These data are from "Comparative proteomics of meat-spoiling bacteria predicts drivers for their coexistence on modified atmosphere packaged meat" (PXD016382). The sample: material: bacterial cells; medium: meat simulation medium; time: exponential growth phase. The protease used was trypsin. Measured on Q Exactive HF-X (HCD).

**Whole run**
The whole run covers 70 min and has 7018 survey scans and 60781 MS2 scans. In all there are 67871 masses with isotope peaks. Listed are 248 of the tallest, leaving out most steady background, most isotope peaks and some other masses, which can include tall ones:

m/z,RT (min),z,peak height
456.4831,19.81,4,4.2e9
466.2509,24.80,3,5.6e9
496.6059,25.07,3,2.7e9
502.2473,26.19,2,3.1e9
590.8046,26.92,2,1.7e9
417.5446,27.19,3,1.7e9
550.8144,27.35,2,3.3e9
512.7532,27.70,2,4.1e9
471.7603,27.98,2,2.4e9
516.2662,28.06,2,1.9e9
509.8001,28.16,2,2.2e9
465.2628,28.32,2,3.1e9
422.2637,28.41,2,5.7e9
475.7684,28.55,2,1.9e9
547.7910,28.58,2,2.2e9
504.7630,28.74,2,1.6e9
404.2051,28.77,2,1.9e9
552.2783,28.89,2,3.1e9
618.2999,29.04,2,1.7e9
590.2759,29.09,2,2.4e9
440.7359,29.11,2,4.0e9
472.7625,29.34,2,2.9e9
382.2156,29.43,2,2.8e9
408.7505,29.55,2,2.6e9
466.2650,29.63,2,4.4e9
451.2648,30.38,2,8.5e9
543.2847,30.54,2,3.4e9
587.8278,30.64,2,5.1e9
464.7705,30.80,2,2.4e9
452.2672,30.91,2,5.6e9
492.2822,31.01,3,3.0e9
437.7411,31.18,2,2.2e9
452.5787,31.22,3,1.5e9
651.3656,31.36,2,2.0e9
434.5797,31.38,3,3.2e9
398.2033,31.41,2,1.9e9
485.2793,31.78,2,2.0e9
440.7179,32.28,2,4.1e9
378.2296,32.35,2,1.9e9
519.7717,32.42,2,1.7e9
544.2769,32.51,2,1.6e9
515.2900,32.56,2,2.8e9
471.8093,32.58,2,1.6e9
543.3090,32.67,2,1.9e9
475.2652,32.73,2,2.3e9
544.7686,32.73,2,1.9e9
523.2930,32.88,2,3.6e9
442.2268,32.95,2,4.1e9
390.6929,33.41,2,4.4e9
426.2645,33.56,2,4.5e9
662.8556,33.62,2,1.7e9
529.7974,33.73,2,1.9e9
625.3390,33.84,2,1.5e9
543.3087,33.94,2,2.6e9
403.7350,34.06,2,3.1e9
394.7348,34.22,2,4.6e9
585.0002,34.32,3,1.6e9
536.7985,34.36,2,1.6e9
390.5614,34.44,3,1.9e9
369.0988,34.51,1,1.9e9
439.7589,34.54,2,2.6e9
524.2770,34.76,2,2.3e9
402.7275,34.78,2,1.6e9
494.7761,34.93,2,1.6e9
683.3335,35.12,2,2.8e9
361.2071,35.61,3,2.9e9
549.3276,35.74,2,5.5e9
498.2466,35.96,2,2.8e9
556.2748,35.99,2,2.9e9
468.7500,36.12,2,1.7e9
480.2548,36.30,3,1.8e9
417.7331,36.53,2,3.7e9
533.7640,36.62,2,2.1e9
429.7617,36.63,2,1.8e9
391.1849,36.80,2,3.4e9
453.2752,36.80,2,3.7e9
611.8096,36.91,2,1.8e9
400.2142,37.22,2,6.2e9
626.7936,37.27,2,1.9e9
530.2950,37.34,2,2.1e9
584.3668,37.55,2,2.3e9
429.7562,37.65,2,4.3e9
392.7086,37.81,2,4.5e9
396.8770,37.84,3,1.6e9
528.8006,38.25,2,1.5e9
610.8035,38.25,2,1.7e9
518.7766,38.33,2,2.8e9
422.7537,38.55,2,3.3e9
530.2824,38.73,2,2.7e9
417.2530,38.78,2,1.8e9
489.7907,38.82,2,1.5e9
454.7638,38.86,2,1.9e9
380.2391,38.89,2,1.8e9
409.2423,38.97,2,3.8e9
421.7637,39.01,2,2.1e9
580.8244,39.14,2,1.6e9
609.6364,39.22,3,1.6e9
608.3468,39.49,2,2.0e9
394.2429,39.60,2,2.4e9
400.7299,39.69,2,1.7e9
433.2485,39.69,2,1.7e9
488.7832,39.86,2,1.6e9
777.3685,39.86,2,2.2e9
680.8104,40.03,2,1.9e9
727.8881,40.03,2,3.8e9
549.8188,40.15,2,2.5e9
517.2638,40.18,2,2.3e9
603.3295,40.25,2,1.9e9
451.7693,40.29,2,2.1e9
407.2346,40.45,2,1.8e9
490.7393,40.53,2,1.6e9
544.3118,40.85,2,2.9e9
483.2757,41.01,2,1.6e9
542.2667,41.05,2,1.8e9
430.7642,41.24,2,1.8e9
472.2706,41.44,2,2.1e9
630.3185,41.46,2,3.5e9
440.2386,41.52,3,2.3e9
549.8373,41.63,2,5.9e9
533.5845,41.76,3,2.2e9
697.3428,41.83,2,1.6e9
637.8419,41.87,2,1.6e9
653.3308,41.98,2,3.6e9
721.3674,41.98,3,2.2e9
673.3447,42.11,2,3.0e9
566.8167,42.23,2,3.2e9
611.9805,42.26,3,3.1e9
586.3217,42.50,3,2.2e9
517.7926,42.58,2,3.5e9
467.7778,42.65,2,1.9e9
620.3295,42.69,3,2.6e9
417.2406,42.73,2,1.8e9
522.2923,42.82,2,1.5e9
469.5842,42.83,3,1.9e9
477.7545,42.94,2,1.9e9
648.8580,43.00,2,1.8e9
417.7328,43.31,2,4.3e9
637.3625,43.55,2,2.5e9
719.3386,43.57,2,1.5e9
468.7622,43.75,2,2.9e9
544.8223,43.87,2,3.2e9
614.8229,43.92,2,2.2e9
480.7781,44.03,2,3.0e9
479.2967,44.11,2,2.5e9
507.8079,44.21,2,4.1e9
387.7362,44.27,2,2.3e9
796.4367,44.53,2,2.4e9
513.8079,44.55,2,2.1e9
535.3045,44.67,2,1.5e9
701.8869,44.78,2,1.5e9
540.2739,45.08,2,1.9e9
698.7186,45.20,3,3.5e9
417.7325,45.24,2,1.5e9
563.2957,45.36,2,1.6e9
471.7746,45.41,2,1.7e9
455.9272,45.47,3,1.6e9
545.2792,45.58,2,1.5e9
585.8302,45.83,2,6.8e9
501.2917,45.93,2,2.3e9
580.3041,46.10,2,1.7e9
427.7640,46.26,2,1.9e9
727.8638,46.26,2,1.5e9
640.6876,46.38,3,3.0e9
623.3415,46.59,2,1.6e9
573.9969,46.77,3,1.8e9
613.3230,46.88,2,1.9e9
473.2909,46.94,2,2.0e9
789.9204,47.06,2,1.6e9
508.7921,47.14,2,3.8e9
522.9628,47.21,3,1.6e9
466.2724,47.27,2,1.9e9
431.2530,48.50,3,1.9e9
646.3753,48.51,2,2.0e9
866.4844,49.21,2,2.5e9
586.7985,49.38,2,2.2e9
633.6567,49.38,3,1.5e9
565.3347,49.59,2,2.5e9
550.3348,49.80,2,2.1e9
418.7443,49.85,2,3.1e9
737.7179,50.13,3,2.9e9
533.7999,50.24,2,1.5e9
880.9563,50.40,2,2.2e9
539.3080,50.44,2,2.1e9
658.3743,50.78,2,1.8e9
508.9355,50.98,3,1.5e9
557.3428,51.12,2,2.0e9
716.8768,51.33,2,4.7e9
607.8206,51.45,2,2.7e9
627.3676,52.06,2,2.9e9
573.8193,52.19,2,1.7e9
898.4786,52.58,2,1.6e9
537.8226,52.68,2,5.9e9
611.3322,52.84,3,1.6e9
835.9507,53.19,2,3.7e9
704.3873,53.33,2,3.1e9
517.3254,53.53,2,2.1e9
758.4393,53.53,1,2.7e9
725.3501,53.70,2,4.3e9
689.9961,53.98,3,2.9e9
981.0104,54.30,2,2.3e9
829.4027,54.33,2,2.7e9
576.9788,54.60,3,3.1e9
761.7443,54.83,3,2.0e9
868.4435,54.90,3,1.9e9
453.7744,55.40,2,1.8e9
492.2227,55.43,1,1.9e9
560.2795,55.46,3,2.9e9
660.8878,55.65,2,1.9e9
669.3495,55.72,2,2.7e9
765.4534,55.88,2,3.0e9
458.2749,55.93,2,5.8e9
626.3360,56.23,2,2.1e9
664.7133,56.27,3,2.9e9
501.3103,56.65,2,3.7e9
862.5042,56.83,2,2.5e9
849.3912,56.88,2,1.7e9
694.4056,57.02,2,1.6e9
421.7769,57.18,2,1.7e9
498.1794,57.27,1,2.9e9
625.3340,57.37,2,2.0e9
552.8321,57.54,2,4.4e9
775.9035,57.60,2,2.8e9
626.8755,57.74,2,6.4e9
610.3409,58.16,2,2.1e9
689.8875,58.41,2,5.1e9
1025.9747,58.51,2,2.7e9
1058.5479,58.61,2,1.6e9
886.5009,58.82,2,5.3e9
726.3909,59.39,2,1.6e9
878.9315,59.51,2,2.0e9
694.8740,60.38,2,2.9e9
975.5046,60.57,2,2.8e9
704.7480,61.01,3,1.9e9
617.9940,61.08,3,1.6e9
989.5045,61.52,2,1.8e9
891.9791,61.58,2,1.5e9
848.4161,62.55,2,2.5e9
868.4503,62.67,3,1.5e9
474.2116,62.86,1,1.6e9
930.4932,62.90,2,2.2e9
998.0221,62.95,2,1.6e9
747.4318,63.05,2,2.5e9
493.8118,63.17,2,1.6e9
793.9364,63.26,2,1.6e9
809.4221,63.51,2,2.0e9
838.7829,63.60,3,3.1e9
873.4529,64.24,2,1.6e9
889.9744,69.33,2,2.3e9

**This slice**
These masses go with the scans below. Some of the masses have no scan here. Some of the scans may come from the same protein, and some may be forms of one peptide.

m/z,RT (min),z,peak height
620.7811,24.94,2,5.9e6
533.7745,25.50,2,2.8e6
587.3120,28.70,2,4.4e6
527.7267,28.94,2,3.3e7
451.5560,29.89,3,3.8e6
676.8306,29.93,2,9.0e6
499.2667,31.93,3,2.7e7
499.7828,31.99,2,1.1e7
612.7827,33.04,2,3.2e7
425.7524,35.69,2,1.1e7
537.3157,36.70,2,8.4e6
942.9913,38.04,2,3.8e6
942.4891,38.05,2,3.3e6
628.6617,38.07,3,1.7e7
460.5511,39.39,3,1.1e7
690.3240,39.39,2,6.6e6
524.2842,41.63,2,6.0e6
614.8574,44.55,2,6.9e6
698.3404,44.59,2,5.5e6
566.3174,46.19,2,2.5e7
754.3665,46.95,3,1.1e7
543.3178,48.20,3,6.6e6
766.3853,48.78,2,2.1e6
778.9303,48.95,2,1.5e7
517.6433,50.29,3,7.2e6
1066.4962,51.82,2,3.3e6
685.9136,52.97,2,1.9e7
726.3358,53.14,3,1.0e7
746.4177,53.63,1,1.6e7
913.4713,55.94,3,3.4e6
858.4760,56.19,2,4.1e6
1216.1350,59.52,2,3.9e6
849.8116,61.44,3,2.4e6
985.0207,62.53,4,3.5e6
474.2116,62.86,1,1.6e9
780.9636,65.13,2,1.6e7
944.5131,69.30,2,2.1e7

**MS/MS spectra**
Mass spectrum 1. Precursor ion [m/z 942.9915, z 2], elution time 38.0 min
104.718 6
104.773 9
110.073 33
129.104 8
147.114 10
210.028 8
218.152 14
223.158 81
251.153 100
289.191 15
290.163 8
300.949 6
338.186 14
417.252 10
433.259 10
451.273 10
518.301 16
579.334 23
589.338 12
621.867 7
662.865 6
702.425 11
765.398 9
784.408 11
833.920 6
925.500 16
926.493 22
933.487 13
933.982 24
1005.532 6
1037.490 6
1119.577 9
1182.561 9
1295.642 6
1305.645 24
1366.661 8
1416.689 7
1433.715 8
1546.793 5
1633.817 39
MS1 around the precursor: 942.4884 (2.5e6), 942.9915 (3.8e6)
Ranking: {"HISLQGENTSDLATQAAK as its M+1 isotope": "99%"}
Marked peaks: 147.114 [y1], 218.152 [y2], 289.191 [y3], 417.252 [y4], 518.301 [y5], 589.338 [y6], 702.425 [y7], 1005.532 [y10], 1119.577 [y11], 1305.645 [y13], 1433.715 [y14], 1546.793 [y15], 1633.817 [y16], 251.153 [b2], 338.186 [b3], 451.273 [b4], 579.334 [b5], 765.398 [b7], 1182.561 [b11], 1295.642 [b12], 1366.661 [b13], 833.920 [b16 2+], 129.104 [y1-H2O], 1416.689 [y14-NH3], 433.259 [b4-H2O], 223.158 [a2], 933.487 [precursor-H2O 2+], 933.982 [precursor-NH3 2+], 110.073 [immonium H]

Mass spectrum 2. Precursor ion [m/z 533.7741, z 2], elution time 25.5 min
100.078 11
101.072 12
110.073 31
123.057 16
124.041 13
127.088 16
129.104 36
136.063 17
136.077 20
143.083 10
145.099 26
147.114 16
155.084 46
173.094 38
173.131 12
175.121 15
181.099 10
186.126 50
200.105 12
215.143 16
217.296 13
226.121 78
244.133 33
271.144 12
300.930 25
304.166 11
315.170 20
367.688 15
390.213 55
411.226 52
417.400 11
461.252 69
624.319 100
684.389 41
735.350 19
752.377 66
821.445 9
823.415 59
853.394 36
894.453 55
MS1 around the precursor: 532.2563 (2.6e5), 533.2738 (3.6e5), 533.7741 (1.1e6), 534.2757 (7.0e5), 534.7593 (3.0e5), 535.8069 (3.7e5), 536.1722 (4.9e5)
Ranking: {"ATAAQYAGTGR": "75%"}
Marked peaks: 175.121 [y1], 390.213 [y4], 461.252 [y5], 624.319 [y6], 752.377 [y7], 823.415 [y8], 894.453 [y9], 173.094 [b2], 244.133 [b3], 315.170 [b4], 735.350 [y7-NH3], 367.688 [y7-H2O 2+], 155.084 [b2-H2O], 226.121 [b3-H2O], 145.099 [a2], 143.083 [int(AA)], 200.105 [int(AQ)], 271.144 [int(AAQ)], 101.072 [immonium Q], 136.077 [immonium Y]

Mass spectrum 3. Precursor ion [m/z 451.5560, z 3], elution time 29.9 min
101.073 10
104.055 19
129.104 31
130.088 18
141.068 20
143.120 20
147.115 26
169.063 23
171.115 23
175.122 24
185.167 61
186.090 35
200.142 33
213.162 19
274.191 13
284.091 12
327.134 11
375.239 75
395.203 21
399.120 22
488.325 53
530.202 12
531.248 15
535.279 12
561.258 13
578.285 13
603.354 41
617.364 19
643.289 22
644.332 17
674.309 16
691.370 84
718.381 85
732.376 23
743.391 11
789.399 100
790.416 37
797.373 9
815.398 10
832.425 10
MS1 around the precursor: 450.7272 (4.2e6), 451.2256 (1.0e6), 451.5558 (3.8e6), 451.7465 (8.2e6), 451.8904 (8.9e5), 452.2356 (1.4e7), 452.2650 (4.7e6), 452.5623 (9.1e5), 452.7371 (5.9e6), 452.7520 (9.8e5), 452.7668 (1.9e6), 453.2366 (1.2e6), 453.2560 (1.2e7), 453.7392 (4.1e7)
Ranking: {"KTADDLMQESSK": "90%"}
Marked peaks: 147.115 [y1], 578.285 [y5], 531.248 [b5], 644.332 [b6], 129.104 [y1-H2O], 130.088 [y1-NH3], 561.258 [y5-NH3], 104.055 [immonium M]

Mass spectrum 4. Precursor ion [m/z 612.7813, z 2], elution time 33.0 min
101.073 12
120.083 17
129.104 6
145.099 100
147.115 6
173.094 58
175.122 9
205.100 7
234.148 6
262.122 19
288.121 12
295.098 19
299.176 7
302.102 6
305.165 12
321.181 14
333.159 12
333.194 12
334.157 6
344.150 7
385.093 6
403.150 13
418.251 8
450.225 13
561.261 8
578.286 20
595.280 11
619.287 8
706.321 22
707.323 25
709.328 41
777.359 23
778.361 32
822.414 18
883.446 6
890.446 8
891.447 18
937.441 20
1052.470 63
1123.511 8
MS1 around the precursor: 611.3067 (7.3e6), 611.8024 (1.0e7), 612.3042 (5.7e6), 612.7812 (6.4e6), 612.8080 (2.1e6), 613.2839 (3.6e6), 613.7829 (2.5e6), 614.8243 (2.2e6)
Relative to scan 3, the neutral mass is about 128.10 Da lighter. Shared peaks include scan 3's y1 and y5. Shifted by that mass: that scan's b5 to 403.150 (b4 here).
Ranking: {"TADDLMQESSK": "99%"}
Marked peaks: 147.115 [y1], 234.148 [y2], 321.181 [y3], 450.225 [y4], 578.286 [y5], 709.328 [y6], 822.414 [y7], 937.441 [y8], 1052.470 [y9], 1123.511 [y10], 173.094 [b2], 288.121 [b3], 403.150 [b4], 129.104 [y1-H2O], 561.261 [y5-NH3], 145.099 [a2], 302.102 [int(ADD)], 344.150 [int(DDL)], 101.073 [immonium Q]

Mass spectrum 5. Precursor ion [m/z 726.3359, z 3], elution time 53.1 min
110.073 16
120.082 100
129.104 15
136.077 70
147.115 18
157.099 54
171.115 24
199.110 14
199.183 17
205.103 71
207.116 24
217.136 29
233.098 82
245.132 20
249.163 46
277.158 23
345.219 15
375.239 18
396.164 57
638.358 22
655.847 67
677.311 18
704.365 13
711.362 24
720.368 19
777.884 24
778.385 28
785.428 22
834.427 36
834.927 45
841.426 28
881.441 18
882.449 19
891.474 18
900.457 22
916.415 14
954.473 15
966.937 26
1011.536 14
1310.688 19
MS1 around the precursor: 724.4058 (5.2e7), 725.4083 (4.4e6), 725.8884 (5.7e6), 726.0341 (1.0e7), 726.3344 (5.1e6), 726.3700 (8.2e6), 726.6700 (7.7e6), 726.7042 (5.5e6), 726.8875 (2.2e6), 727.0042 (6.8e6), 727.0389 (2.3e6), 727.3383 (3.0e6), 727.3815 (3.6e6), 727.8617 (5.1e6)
Ranking: {"FPTAMAHEDNYDFSFSGLK": "90%"}
Marked peaks: 147.115 [y1], 638.358 [y6], 785.428 [y7], 900.457 [y8], 916.415 [y16 2+], 966.937 [y17 2+], 677.311 [y18 3+], 245.132 [b2], 129.104 [y1-H2O], 882.449 [y8-H2O], 217.136 [a2], 110.073 [immonium H], 120.082 [immonium F], 136.077 [immonium Y]
Probable co-eluting peptide: TMYILDEPTTGLHVDDISR (3+, m/z 726.03): 233.098 [b2], 375.239 [y3], 396.164 [b3], 704.365 [y6], 841.426 [y7], 1011.536 [y9], 1310.688 [y12]

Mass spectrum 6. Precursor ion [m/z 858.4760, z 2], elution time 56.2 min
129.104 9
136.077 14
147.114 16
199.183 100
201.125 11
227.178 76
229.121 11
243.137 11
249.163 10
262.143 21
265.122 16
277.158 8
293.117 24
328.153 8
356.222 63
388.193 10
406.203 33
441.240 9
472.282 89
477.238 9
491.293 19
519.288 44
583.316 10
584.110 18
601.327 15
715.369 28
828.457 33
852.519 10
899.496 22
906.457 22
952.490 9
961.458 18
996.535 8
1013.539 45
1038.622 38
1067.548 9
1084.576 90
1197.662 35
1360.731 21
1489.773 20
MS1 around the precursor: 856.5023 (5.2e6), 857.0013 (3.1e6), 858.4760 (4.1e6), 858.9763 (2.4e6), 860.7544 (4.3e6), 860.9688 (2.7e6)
Ranking: {"LIEYIANALNEPIDK": "99%"}
Marked peaks: 147.114 [y1], 262.143 [y2], 472.282 [y4], 601.327 [y5], 715.369 [y6], 828.457 [y7], 899.496 [y8], 1013.539 [y9], 1084.576 [y10], 1197.662 [y11], 1360.731 [y12], 1489.773 [y13], 227.178 [b2], 356.222 [b3], 519.288 [b4], 129.104 [y1-H2O], 583.316 [y5-H2O], 1067.548 [y10-NH3], 199.183 [a2], 491.293 [a4], 201.125 [int(ID-CO)], 229.121 [int(ID)], 243.137 [int(IE)], 249.163 [int(YI-CO)], 265.122 [int(EY-CO)], 277.158 [int(YI)], 293.117 [int(EY)], 388.193 [int(IEY-H2O)], 406.203 [int(IEY)], 477.238 [int(EYIA)], 136.077 [immonium Y]

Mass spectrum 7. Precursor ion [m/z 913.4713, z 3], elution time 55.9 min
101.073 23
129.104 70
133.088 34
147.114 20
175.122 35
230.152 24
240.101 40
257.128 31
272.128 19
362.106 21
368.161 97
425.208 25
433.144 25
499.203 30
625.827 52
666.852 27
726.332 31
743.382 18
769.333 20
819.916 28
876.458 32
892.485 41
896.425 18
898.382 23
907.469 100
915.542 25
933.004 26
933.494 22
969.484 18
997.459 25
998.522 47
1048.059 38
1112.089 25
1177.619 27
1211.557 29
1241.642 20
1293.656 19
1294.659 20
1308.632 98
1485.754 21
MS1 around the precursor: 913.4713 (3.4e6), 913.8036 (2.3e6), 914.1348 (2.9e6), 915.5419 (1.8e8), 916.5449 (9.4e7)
Ranking: {"QQQMQVMIITTKPEEMVQGIYDK": "99%"}
Marked peaks: 147.114 [y1], 425.208 [y3], 1308.632 [y11], 819.916 [y14 2+], 876.458 [y15 2+], 933.004 [y16 2+], 998.522 [y17 2+], 1048.059 [y18 2+], 1112.089 [y19 2+], 1177.619 [y20 2+], 1241.642 [y21 2+], 257.128 [b2], 129.104 [y1-H2O], 240.101 [b2-NH3], 368.161 [b3-NH3], 499.203 [b4-NH3], 726.332 [b6-NH3], 969.484 [b8-H2O], 101.073 [a1], 907.469 [precursor-H2O 3+], 230.152 [int(TK)]

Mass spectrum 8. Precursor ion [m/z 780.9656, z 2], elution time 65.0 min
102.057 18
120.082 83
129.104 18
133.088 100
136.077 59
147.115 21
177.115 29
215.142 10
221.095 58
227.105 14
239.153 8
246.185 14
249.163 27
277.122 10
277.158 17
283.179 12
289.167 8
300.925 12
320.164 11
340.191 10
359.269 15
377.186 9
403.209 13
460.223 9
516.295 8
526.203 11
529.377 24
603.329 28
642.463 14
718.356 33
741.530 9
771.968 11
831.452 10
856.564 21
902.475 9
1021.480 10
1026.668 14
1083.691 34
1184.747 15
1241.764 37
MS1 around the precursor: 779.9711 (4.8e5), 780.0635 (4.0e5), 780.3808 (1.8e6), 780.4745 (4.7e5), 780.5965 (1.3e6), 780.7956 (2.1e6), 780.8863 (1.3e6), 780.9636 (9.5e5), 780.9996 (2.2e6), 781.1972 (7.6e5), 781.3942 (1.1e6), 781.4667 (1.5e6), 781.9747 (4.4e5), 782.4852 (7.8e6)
Ranking: {"YGVGTGGLDVIGLLVK": "99%"}
Marked peaks: 147.115 [y1], 246.185 [y2], 359.269 [y3], 529.377 [y5], 642.463 [y6], 741.530 [y7], 856.564 [y8], 1026.668 [y10], 1083.691 [y11], 1184.747 [y12], 1241.764 [y13], 221.095 [b2], 320.164 [b3], 377.186 [b4], 129.104 [y1-H2O], 460.223 [b5-H2O], 136.077 [immonium Y]

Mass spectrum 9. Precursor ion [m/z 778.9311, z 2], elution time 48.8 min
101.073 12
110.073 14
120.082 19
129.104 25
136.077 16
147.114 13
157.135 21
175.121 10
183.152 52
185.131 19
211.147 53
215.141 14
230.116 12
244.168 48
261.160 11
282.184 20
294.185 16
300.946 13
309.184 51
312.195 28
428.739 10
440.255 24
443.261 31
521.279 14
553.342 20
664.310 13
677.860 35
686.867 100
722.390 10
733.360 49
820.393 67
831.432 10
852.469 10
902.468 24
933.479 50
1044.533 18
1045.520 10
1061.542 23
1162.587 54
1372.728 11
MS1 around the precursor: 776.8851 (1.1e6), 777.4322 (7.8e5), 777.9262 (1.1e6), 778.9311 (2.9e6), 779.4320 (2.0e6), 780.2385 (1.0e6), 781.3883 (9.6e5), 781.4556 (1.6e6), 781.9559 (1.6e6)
Ranking: {"IAPLTQLSPDNYPK": "99%"}
Marked peaks: 147.114 [y1], 244.168 [y2], 521.279 [y4], 733.360 [y6], 820.393 [y7], 933.479 [y8], 1061.542 [y9], 1162.587 [y10], 1372.728 [y12], 686.867 [y12 2+], 722.390 [y13 2+], 185.131 [b2], 282.184 [b3], 129.104 [y1-H2O], 677.860 [y12-H2O 2+], 157.135 [a2], 183.152 [int(PL-CO)], 211.147 [int(PL)], 215.141 [int(LT)], 230.116 [int(TQ)], 294.185 [int(PLT-H2O)], 312.195 [int(PLT)], 440.255 [int(PLTQ)], 553.342 [int(PLTQL)], 101.073 [immonium Q], 136.077 [immonium Y]

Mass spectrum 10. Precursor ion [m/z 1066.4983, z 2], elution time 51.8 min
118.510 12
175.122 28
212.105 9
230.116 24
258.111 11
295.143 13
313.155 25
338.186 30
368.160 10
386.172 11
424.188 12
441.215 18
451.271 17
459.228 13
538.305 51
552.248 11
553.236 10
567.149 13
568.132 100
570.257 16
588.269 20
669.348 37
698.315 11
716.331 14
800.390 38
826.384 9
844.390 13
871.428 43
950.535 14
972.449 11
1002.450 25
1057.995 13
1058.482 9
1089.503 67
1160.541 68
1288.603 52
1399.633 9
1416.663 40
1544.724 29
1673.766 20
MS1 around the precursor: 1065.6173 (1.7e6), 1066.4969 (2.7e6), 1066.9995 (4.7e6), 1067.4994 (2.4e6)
Ranking: {"AGTTQEQQQASMAMMSLYR": "99%"}
Marked peaks: 175.122 [y1], 338.186 [y2], 451.271 [y3], 538.305 [y4], 669.348 [y5], 800.390 [y6], 871.428 [y7], 1089.503 [y9], 1160.541 [y10], 1288.603 [y11], 1416.663 [y12], 1544.724 [y13], 1673.766 [y14], 230.116 [b3], 459.228 [b5], 588.269 [b6], 716.331 [b7], 844.390 [b8], 972.449 [b9], 1399.633 [y12-NH3], 212.105 [b3-H2O], 313.155 [b4-H2O], 441.215 [b5-H2O], 570.257 [b6-H2O], 698.315 [b7-H2O], 826.384 [b8-H2O], 258.111 [int(QE)], 368.160 [int(QEQ-H2O)], 386.172 [int(QEQ)]

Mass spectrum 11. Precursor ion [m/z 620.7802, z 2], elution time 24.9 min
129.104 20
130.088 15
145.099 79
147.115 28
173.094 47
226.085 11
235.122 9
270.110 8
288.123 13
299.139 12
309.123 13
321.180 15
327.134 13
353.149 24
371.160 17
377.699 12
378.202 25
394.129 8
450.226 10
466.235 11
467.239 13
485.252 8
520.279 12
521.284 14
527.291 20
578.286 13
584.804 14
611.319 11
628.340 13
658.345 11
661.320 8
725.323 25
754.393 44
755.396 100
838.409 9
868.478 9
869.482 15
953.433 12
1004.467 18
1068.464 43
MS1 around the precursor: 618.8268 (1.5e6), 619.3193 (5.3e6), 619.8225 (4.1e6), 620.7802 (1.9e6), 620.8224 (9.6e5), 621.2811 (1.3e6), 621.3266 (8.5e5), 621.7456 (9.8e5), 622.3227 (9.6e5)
Against scan 4, this peptide measures about 16.00 Da heavier. Shared peaks include scan 4's b2, b3, y1, y3, y4 and y5. Shifted by that mass: that scan's y6 to 725.323, y7 to 838.409, y8 to 953.433, y9 to 1068.464.
Ranking: {"TADDLM(ox)QESSK": "99%"}
Marked peaks: 147.115 [y1], 321.180 [y3], 450.226 [y4], 578.286 [y5], 725.323 [y6], 838.409 [y7], 953.433 [y8], 1068.464 [y9], 173.094 [b2], 288.123 [b3], 129.104 [y1-H2O], 130.088 [y1-NH3], 661.320 [y6-CH4SO], 1004.467 [y9-CH4SO], 270.110 [b3-H2O], 145.099 [a2]

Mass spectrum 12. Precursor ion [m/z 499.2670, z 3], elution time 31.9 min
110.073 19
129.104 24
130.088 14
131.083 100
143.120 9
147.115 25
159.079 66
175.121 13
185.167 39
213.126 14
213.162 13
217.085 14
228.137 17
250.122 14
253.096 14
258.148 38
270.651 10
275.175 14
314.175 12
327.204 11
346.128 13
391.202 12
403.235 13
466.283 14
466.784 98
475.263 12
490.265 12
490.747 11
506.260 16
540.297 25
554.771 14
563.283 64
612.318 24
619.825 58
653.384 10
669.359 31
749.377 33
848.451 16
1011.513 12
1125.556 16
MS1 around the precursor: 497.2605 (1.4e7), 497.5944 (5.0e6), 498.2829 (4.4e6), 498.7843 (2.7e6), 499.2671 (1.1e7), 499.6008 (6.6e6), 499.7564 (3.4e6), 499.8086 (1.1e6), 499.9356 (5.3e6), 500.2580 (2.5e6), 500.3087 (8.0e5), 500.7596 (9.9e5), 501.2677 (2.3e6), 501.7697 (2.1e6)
Ranking: {"SAVINYVHHAEQK": "99%"}
Marked peaks: 147.115 [y1], 275.175 [y2], 612.318 [y5], 749.377 [y6], 848.451 [y7], 1011.513 [y8], 506.260 [y8 2+], 1125.556 [y9], 563.283 [y9 2+], 619.825 [y10 2+], 669.359 [y11 2+], 159.079 [b2], 258.148 [b3], 129.104 [y1-H2O], 130.088 [y1-NH3], 554.771 [y9-NH3 2+], 131.083 [a2], 185.167 [int(VI-CO)], 213.162 [int(VI)], 228.137 [int(IN)], 327.204 [int(VIN)], 391.202 [int(INY)], 110.073 [immonium H]

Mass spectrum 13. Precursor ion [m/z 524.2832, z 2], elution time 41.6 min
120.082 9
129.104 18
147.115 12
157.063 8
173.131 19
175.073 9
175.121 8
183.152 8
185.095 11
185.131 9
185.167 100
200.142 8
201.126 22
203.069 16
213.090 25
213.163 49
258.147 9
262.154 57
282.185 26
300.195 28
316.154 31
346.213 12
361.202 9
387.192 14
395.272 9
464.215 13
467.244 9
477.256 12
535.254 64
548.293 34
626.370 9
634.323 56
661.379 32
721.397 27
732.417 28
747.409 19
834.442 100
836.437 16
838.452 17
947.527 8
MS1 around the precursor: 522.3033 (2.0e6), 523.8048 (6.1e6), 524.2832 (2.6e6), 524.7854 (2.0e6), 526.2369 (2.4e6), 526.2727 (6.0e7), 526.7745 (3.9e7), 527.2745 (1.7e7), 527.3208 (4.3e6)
Ranking: {"SDLAIAMAQK": "99%"}
Marked peaks: 147.115 [y1], 346.213 [y3], 477.256 [y4], 548.293 [y5], 661.379 [y6], 732.417 [y7], 203.069 [b2], 316.154 [b3], 387.192 [b4], 129.104 [y1-H2O], 258.147 [y2-NH3], 175.073 [a2]
Probable co-eluting peptide: VLSLVASDSR (2+, m/z 523.80): 175.121 [y1], 213.163 [b2], 262.154 [y2], 300.195 [b3], 464.215 [y4], 535.254 [y5], 634.323 [y6], 747.409 [y7], 834.442 [y8], 947.527 [y9]

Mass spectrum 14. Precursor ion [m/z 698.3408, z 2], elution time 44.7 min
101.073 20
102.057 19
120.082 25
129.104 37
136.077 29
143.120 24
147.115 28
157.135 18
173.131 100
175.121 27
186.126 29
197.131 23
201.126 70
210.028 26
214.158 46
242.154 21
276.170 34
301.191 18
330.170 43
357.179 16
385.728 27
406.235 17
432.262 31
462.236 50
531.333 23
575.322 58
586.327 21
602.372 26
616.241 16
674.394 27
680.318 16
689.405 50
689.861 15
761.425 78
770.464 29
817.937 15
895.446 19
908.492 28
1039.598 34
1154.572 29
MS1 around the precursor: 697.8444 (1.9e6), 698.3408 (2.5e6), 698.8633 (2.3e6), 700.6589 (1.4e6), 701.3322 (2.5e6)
Ranking: {"EENNFSVLGETR as its M+1 isotope": "99%"}
Marked peaks: 175.121 [y1], 276.170 [y2], 462.236 [y4], 575.322 [y5], 674.394 [y6], 761.425 [y7], 908.492 [y8], 616.241 [b5-H2O], 102.057 [a1], 120.082 [immonium F]

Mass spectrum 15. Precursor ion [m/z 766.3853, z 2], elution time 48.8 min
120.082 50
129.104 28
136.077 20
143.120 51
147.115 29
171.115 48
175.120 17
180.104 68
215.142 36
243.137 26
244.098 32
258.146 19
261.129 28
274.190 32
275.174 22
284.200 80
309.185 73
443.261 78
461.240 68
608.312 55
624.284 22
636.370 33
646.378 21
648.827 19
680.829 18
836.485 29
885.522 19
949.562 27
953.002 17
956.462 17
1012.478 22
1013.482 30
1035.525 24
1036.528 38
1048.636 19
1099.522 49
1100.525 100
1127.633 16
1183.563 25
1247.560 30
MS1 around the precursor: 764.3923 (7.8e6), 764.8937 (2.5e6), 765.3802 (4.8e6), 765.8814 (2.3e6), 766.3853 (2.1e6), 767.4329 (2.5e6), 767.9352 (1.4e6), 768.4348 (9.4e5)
Ranking: unknown

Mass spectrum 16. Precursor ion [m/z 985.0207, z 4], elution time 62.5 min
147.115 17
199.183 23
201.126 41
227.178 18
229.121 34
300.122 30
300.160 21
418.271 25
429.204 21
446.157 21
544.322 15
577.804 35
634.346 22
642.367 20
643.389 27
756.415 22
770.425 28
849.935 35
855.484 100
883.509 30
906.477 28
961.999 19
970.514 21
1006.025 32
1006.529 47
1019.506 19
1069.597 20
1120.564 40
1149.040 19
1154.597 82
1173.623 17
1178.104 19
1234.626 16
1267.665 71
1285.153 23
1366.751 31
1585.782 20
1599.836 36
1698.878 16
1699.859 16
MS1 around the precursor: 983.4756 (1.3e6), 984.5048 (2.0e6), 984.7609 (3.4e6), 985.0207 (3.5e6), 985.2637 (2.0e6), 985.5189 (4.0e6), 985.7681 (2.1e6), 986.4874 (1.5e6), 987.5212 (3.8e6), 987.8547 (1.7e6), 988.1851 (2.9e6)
Ranking: {"ILASAHYVPSDIVTNDDLAQIIDTNDAWIQSHTGIK as its M+2 isotope": "99%"}
Marked peaks: 147.115 [y1], 418.271 [y4], 642.367 [y6], 770.425 [y7], 883.509 [y8], 1069.597 [y9], 1585.782 [y14], 1698.878 [y15], 849.935 [y15 2+], 906.477 [y16 2+], 970.514 [y17 2+], 1006.025 [y18 2+], 1234.626 [y22 2+], 1285.153 [y23 2+], 227.178 [b2], 756.415 [b7], 855.484 [b8], 1154.597 [b11], 577.804 [b11 2+], 634.346 [b12 2+], 1366.751 [b13], 201.126 [y4-NH3 2+], 961.999 [y17-NH3 2+], 199.183 [a2], 229.121 [int(DI)], 300.122 [int(PSD)], 300.160 [int(DLA)], 446.157 [int(TNDD)], 1006.529 [y18 2+ M+1]

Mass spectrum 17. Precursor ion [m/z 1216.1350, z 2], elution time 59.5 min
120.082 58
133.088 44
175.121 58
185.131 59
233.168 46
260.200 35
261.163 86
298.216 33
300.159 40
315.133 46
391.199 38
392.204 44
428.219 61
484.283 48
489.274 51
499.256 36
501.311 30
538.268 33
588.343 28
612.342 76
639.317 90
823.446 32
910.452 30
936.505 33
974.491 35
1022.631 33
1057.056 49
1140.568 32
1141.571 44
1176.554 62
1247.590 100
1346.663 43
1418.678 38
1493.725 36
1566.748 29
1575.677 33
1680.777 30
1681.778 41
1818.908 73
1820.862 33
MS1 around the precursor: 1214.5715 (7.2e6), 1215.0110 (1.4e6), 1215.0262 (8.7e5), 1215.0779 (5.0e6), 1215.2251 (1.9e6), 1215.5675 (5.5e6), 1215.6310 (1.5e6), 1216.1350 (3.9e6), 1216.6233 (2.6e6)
Ranking: {"ALLGEQPLDFVASDEQEVNDLK as its M+1 isotope": "90%"}
Marked peaks: 260.200 [y2], 489.274 [y4], 588.343 [y5], 974.491 [y8], 1176.554 [y10], 1247.590 [y11], 1346.663 [y12], 1493.725 [y13], 1818.908 [y16], 185.131 [b2], 298.216 [b3], 484.283 [b5], 612.342 [b6], 300.159 [int(LGE)], 315.133 [int(GEQ)], 428.219 [int(LGEQ)], 120.082 [immonium F]

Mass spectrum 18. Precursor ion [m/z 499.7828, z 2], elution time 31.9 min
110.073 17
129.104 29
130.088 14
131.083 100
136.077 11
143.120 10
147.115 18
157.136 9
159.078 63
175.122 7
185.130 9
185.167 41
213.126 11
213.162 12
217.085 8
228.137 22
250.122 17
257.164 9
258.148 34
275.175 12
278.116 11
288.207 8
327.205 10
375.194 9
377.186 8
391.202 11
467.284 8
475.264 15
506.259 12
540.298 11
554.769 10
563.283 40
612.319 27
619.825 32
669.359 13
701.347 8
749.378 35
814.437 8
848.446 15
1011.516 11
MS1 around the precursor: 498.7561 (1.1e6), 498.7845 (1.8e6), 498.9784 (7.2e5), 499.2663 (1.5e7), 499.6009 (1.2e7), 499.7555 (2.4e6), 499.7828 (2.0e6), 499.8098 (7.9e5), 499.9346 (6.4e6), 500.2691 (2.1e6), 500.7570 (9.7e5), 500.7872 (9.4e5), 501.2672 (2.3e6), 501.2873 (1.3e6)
Ranking: {"LALSQAHMK": "85%", "LALAQAHM(ox)K": "5%"}
More than one peptide fits the precursor and some of the fragments.
Marked peaks (top candidate): 147.115 [y1], 701.347 [y6], 814.437 [y7], 185.130 [b2], 129.104 [y1-H2O], 130.088 [y1-NH3], 157.136 [a2], 110.073 [immonium H]

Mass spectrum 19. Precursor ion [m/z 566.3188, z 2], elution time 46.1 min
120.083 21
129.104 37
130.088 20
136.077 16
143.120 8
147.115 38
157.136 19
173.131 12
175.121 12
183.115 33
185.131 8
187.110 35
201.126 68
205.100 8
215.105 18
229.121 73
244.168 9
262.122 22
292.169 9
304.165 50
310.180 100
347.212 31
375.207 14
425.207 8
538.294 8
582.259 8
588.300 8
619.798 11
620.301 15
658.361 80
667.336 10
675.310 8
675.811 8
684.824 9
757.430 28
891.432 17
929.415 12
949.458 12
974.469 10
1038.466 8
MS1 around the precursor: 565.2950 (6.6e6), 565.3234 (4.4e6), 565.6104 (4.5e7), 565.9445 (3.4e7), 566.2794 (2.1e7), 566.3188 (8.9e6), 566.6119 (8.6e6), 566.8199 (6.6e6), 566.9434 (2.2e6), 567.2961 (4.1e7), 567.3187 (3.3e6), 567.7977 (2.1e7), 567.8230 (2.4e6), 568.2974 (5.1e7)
Ranking: {"FGGIVPEVASR": "99%"}
Marked peaks: 175.121 [y1], 658.361 [y6], 757.430 [y7], 205.100 [b2], 262.122 [b3], 375.207 [b4], 347.212 [a4], 120.083 [immonium F]
Probable co-eluting peptide: LDVESLM(ox)SHELDYK (3+, m/z 565.61): 147.115 [y1], 229.121 [b2], 310.180 [y2], 425.207 [y3], 538.294 [y4], 667.336 [y5], 891.432 [y7], 1038.466 [y8]

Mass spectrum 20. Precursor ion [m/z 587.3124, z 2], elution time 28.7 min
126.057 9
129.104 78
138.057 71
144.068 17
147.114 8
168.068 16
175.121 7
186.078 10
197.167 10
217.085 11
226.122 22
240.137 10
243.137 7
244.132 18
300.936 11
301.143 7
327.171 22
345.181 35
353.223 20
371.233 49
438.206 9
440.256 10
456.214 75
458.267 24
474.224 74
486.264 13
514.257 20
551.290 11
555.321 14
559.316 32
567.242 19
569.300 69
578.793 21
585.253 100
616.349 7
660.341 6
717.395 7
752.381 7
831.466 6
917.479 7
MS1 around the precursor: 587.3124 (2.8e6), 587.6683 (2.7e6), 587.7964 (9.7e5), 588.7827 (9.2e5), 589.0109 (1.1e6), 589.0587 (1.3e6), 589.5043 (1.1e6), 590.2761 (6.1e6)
Ranking: unknown

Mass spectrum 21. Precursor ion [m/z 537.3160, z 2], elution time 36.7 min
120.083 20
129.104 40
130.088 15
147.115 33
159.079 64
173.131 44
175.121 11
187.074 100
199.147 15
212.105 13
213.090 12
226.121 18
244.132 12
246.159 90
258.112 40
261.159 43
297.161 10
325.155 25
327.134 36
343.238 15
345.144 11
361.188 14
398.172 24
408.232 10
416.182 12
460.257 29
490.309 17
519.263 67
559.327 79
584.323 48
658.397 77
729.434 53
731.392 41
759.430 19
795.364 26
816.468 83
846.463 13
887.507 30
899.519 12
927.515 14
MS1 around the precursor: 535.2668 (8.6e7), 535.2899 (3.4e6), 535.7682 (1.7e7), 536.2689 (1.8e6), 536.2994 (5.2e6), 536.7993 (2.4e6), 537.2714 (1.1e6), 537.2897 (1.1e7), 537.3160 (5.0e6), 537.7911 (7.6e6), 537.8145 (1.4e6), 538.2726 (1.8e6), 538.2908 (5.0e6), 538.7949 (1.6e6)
Ranking: {"RALQDFPVK": "98%"}
Marked peaks: 147.115 [y1], 343.238 [y3], 490.309 [y4], 584.323 [b5], 731.392 [b6], 927.515 [b8], 129.104 [y1-H2O], 130.088 [y1-NH3], 899.519 [a8], 120.083 [immonium F]

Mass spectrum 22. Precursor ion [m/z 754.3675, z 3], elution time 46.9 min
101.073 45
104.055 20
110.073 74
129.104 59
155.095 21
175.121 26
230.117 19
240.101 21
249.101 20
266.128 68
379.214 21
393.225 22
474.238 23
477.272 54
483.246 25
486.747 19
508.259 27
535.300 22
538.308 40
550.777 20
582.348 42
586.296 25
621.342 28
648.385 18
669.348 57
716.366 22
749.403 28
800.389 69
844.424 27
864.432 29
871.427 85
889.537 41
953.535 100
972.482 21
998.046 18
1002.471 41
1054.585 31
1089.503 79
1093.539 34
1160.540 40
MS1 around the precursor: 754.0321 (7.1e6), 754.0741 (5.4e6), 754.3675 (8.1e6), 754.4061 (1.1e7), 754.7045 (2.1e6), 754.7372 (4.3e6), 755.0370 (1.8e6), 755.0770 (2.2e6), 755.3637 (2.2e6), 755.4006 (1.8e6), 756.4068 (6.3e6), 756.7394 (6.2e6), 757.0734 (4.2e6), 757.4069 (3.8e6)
Ranking: {"KAGTTQEQQQASMAMMSLYR as its M+1 isotope": "99%"}
Marked peaks: 175.121 [y1], 538.308 [y4], 669.348 [y5], 800.389 [y6], 871.427 [y7], 1002.471 [y8], 1089.503 [y9], 1160.540 [y10], 716.366 [b7], 844.424 [b8], 972.482 [b9], 486.747 [b9 2+], 550.777 [b10 2+], 586.296 [b11 2+], 230.117 [int(AGT)], 101.073 [immonium Q], 104.055 [immonium M]

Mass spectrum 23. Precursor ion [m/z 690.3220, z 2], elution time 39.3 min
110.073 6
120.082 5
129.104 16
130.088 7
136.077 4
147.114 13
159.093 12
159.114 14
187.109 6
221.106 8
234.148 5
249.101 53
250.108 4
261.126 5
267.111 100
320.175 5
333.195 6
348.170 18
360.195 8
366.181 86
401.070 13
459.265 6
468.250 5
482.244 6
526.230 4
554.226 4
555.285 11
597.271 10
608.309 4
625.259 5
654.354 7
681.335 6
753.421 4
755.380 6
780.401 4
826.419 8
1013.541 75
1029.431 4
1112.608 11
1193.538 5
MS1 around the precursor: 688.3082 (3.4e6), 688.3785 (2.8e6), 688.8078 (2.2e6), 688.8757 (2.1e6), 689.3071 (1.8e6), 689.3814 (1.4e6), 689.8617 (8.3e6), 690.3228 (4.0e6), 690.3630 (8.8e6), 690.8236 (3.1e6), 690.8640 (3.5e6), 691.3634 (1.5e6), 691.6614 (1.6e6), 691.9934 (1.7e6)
Ranking: {"SVDDHAFSSTWK": "99%"}
Marked peaks: 147.114 [y1], 333.195 [y2], 608.309 [y5], 755.380 [y6], 826.419 [y7], 482.244 [y8 2+], 1193.538 [y10], 597.271 [y10 2+], 187.109 [b2], 554.226 [b5], 625.259 [b6], 129.104 [y1-H2O], 130.088 [y1-NH3], 1029.431 [b10-H2O], 159.114 [a2], 526.230 [a5], 110.073 [immonium H], 120.082 [immonium F], 159.093 [immonium W]
Probable co-eluting peptide: EHVPYVVSYASK (2+, m/z 689.86): 234.148 [y2], 267.111 [b2], 366.181 [b3], 468.250 [y4], 555.285 [y5], 654.354 [y6], 753.421 [y7], 1013.541 [y9], 1112.608 [y10]

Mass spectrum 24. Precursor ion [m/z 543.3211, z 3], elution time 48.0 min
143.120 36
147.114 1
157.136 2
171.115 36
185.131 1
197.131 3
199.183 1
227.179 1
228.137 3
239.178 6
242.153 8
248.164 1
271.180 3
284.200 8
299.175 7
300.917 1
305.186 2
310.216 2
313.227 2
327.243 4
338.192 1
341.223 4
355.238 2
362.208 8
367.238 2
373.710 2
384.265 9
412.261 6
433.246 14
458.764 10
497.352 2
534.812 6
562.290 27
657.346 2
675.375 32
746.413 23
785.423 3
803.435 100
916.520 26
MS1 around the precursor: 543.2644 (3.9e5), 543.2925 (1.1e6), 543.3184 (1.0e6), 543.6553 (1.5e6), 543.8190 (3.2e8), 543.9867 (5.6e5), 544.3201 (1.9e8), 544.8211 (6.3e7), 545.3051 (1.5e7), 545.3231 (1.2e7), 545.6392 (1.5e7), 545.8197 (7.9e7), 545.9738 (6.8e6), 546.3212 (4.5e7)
Ranking: unidentified

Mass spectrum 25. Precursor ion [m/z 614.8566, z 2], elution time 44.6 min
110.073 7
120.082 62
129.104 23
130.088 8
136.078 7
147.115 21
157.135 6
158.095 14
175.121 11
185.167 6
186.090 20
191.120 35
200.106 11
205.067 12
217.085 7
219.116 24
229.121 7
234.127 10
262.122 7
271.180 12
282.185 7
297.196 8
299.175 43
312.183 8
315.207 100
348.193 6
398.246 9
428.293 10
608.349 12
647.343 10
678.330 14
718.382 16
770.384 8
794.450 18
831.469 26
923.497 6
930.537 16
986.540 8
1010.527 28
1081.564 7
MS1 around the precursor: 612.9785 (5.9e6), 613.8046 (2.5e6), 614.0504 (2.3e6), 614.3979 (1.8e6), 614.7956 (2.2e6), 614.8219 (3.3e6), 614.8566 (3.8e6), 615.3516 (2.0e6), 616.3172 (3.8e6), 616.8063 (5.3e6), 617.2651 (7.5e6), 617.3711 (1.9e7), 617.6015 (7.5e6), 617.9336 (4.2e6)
Ranking: {"NALVIAAEVNSK": "99%"}
Marked peaks: 147.115 [y1], 348.193 [y3], 647.343 [y6], 718.382 [y7], 831.469 [y8], 930.537 [y9], 186.090 [b2], 299.175 [b3], 398.246 [b4], 129.104 [y1-H2O], 130.088 [y1-NH3], 158.095 [a2], 271.180 [a3]
Probable co-eluting peptide: FASESVYNAIK (2+, m/z 614.82): 219.116 [b2], 608.349 [y5], 794.450 [y7], 923.497 [y8], 1010.527 [y9], 1081.564 [y10]

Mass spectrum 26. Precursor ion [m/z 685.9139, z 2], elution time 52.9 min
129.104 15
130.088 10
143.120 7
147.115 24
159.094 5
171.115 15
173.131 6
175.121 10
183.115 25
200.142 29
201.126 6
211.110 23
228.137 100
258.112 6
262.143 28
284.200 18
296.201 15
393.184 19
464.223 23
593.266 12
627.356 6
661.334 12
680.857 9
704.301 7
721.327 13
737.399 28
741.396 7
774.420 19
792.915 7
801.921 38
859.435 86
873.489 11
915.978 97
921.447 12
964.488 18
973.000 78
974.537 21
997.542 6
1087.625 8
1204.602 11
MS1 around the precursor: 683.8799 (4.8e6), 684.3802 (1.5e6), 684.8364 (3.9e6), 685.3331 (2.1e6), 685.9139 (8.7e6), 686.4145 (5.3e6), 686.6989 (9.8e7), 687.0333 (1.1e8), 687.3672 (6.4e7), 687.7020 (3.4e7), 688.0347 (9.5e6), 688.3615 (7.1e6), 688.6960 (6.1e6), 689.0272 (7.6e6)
Ranking: {"AVLLTVITQQER": "90%"}
Marked peaks: 175.121 [y1], 661.334 [y5], 774.420 [y6], 873.489 [y7], 974.537 [y8], 1087.625 [y9], 171.115 [b2], 284.200 [b3], 143.120 [a2]
Probable co-eluting peptide: INIDELRPSVSIQEAMDK (3+, m/z 686.70): 147.115 [y1], 228.137 [b2], 262.143 [y2], 393.184 [y3], 464.223 [y4], 593.266 [y5], 721.327 [y6], 921.447 [y8], 1204.602 [y11]

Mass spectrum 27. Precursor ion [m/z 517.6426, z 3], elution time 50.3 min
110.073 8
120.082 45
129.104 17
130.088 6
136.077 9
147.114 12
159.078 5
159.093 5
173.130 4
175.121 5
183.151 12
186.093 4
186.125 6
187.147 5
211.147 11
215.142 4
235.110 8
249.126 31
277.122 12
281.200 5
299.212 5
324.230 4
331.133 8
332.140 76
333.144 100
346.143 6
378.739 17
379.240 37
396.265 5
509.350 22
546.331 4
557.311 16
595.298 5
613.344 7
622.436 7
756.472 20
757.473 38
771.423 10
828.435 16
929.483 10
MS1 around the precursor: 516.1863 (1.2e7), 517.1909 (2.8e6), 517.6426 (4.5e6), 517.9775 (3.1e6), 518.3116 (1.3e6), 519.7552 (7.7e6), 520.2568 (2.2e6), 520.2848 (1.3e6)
Ranking: {"GKLPIITGGTGFYVK": "99%"}
Marked peaks: 147.114 [y1], 613.344 [y5], 828.435 [y8], 929.483 [y9], 186.125 [b2], 299.212 [b3], 396.265 [b4], 509.350 [b5], 622.436 [b6], 129.104 [y1-H2O], 130.088 [y1-NH3], 281.200 [b3-H2O], 379.240 [b4-NH3], 324.230 [int(LPI)], 120.082 [immonium F], 136.077 [immonium Y]

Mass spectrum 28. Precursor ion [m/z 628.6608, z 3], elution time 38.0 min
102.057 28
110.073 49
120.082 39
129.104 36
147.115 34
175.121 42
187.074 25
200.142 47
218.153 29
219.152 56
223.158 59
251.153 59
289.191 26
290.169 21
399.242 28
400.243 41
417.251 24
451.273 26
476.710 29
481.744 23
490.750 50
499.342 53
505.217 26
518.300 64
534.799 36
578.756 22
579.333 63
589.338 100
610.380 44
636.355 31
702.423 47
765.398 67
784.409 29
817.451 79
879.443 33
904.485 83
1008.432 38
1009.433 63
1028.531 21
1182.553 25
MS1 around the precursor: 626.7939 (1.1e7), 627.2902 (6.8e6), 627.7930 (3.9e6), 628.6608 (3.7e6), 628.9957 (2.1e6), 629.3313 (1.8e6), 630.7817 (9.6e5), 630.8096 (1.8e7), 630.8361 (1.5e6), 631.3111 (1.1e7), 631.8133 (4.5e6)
Ranking: {"HISLQGENTSDLATQAAK": "99%"}
Marked peaks: 147.115 [y1], 218.153 [y2], 289.191 [y3], 417.251 [y4], 518.300 [y5], 589.338 [y6], 702.423 [y7], 817.451 [y8], 904.485 [y9], 251.153 [b2], 451.273 [b4], 579.333 [b5], 290.169 [b5 2+], 636.355 [b6], 765.398 [b7], 879.443 [b8], 490.750 [b9 2+], 1182.553 [b11], 129.104 [y1-H2O], 200.142 [y2-H2O], 399.242 [y4-H2O], 481.744 [b9-H2O 2+], 223.158 [a2], 187.074 [int(GE)], 102.057 [immonium E], 110.073 [immonium H]

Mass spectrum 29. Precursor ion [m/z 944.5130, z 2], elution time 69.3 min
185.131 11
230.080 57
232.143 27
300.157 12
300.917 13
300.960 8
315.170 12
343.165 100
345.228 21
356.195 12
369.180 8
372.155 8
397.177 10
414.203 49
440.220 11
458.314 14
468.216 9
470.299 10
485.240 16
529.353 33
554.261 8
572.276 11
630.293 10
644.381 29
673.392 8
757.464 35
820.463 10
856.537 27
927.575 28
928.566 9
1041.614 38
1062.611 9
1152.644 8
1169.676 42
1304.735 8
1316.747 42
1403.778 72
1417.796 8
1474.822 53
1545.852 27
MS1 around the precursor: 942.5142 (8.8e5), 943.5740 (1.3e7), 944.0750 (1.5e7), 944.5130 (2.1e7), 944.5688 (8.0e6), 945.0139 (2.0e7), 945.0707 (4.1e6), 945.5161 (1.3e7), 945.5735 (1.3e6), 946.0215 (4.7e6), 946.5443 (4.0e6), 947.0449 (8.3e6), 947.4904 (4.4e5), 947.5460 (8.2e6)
Ranking: {"NDLAASFQNAVIDALLGR": "99%"}
Marked peaks: 232.143 [y2], 345.228 [y3], 458.314 [y4], 529.353 [y5], 644.381 [y6], 757.464 [y7], 856.537 [y8], 927.575 [y9], 1041.614 [y10], 1169.676 [y11], 1316.747 [y12], 1403.778 [y13], 1474.822 [y14], 1545.852 [y15], 230.080 [b2], 343.165 [b3], 414.203 [b4], 485.240 [b5], 572.276 [b6], 1152.644 [y11-NH3], 397.177 [b4-NH3], 468.216 [b5-NH3], 554.261 [b6-H2O], 315.170 [a3], 185.131 [int(LA)], 300.157 [int(DLA)]

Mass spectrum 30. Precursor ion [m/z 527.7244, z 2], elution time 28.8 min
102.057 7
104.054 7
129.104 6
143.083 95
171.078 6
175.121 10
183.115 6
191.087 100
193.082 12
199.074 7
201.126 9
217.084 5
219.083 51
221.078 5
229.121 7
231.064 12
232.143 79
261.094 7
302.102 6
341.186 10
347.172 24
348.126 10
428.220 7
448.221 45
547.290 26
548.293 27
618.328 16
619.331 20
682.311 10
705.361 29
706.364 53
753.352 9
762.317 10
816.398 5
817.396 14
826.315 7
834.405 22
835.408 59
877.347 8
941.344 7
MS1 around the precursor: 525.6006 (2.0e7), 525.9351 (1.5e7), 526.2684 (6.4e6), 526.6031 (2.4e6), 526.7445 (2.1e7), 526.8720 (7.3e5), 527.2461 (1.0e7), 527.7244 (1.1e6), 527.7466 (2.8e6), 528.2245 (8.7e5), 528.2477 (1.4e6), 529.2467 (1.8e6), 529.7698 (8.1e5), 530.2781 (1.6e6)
Ranking: {"DDAAGESFDK": "30%", "DDAAGEAYDK": "5%"}
More than one peptide fits the precursor and some of the fragments.
Marked peaks (top candidate): 682.311 [y6], 753.352 [y7], 231.064 [b2], 302.102 [b3], 129.104 [y1-H2O]

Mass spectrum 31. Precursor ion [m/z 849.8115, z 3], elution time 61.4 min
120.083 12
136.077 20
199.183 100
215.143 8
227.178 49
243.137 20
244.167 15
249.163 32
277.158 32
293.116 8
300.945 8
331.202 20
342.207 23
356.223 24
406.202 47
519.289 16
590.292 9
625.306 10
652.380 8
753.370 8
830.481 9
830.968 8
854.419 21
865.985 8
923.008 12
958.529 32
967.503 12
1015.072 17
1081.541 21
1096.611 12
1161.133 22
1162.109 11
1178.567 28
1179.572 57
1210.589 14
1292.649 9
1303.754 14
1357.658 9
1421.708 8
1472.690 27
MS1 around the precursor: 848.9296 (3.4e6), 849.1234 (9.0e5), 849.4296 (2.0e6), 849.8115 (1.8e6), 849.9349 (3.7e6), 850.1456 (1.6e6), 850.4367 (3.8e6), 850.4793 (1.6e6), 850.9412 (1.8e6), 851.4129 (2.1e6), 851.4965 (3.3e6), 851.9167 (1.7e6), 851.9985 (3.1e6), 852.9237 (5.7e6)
Against scan 6, this peptide measures about 831.48 Da heavier. Shared peaks include scan 6's b2, b3 and b4. Shifted by that mass: scan 6's y4 to 1303.754 (y11 here).
Ranking: {"LIEYIANALNEPIDKFSTNIIR": "90%"}
Marked peaks: 1303.754 [y11], 652.380 [y11 2+], 865.985 [y15 2+], 958.529 [y17 2+], 1015.072 [y18 2+], 1096.611 [y19 2+], 1161.133 [y20 2+], 227.178 [b2], 356.223 [b3], 519.289 [b4], 923.008 [b16 2+], 199.183 [a2], 215.143 [int(IE-CO)], 243.137 [int(IE)], 249.163 [int(YI-CO)], 277.158 [int(YI)], 293.116 [int(EY)], 406.202 [int(IEY)], 120.083 [immonium F], 136.077 [immonium Y]
Probable co-eluting peptide: LIDFENLTQYMSPK (2+, m/z 849.94): 244.167 [y2], 331.202 [y3], 342.207 [b3], 625.306 [y5], 753.370 [y6], 854.419 [y7], 967.503 [y8], 1210.589 [y10], 1357.658 [y11], 1472.690 [y12]

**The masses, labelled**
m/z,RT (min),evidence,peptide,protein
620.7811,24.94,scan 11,TADDLM(ox)QESSK,yidC
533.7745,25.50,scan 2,ATAAQYAGTGR (uncertain),-
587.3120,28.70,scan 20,unknown,-
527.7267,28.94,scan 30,DDAAGESFDK (only a guess),"tsaD, if the peptide is right"
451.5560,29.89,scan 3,KTADDLMQESSK,yidC
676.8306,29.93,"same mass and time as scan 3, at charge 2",KTADDLMQESSK,yidC
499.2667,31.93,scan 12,SAVINYVHHAEQK,tsaD
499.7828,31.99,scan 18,LALSQAHMK,fabH
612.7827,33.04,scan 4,TADDLMQESSK,yidC
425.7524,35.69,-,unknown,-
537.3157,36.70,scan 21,RALQDFPVK,tsaD
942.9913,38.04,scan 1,HISLQGENTSDLATQAAK as its M+1 isotope,fabH
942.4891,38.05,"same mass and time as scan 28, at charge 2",HISLQGENTSDLATQAAK,fabH
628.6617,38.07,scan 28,HISLQGENTSDLATQAAK,fabH
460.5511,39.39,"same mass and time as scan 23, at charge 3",SVDDHAFSSTWK,YitT family protein (A0AB35G0A6)
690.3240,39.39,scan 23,SVDDHAFSSTWK,YitT family protein (A0AB35G0A6)
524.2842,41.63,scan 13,SDLAIAMAQK,miaA
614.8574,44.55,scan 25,NALVIAAEVNSK,fabH
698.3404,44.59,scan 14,EENNFSVLGETR as its M+1 isotope,tsaD
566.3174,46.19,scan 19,FGGIVPEVASR,tsaD
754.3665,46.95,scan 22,KAGTTQEQQQASMAMMSLYR as its M+1 isotope,yidC
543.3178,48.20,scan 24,unknown,-
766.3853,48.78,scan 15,unknown,-
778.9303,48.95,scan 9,IAPLTQLSPDNYPK,fabH
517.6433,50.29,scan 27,GKLPIITGGTGFYVK,miaA
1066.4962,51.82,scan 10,AGTTQEQQQASMAMMSLYR,yidC
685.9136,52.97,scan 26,AVLLTVITQQER,YitT family protein (A0AB35G0A6)
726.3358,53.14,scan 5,FPTAMAHEDNYDFSFSGLK,tsaD
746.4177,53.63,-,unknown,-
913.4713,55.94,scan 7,QQQMQVMIITTKPEEMVQGIYDK,YitT family protein (A0AB35G0A6)
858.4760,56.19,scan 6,LIEYIANALNEPIDK,fabH
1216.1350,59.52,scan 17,ALLGEQPLDFVASDEQEVNDLK as its M+1 isotope,miaA
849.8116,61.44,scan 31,LIEYIANALNEPIDKFSTNIIR,fabH
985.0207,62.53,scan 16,ILASAHYVPSDIVTNDDLAQIIDTNDAWIQSHTGIK as its M+2 isotope,fabH
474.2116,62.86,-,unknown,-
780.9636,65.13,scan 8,YGVGTGGLDVIGLLVK,YitT family protein (A0AB35G0A6)
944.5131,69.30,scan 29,NDLAASFQNAVIDALLGR,tsaD

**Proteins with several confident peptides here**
- Scans 1, 6, 9, 16, 18, 25, 28 and 31: 7 peptides of Beta-ketoacyl-[acyl-carrier-protein] synthase III (fabH, A0AB35FXZ3). These scans cover residues 6-41, 44-70, 134-145, 196-209 and 258-279 of its 324 residues.
- Scans 3, 4, 10, 11 and 22: 4 peptides of Membrane protein insertase YidC (yidC, A0AB35FXM8). These scans cover residues 104-123 and 261-272 of its 305 residues.
- Scans 5, 12, 14, 19, 21 and 29: 6 peptides of tRNA N6-adenosine threonylcarbamoyltransferase (tsaD, A0AB35G165). These scans cover residues 40-50, 147-158, 196-227, 234-251 and 254-262 of its 338 residues. Scan 30 may belong here too.
- Scans 7, 8, 23 and 26: 4 peptides of YitT family protein (KII88_07570, A0AB35G0A6). These scans cover residues 134-149, 201-223, 244-255 and 264-275 of its 288 residues.
- Scans 13, 17 and 27: 3 peptides of tRNA dimethylallyltransferase (miaA, A0A9Q3XTZ3). These scans cover residues 16-25 and 91-127 of its 293 residues.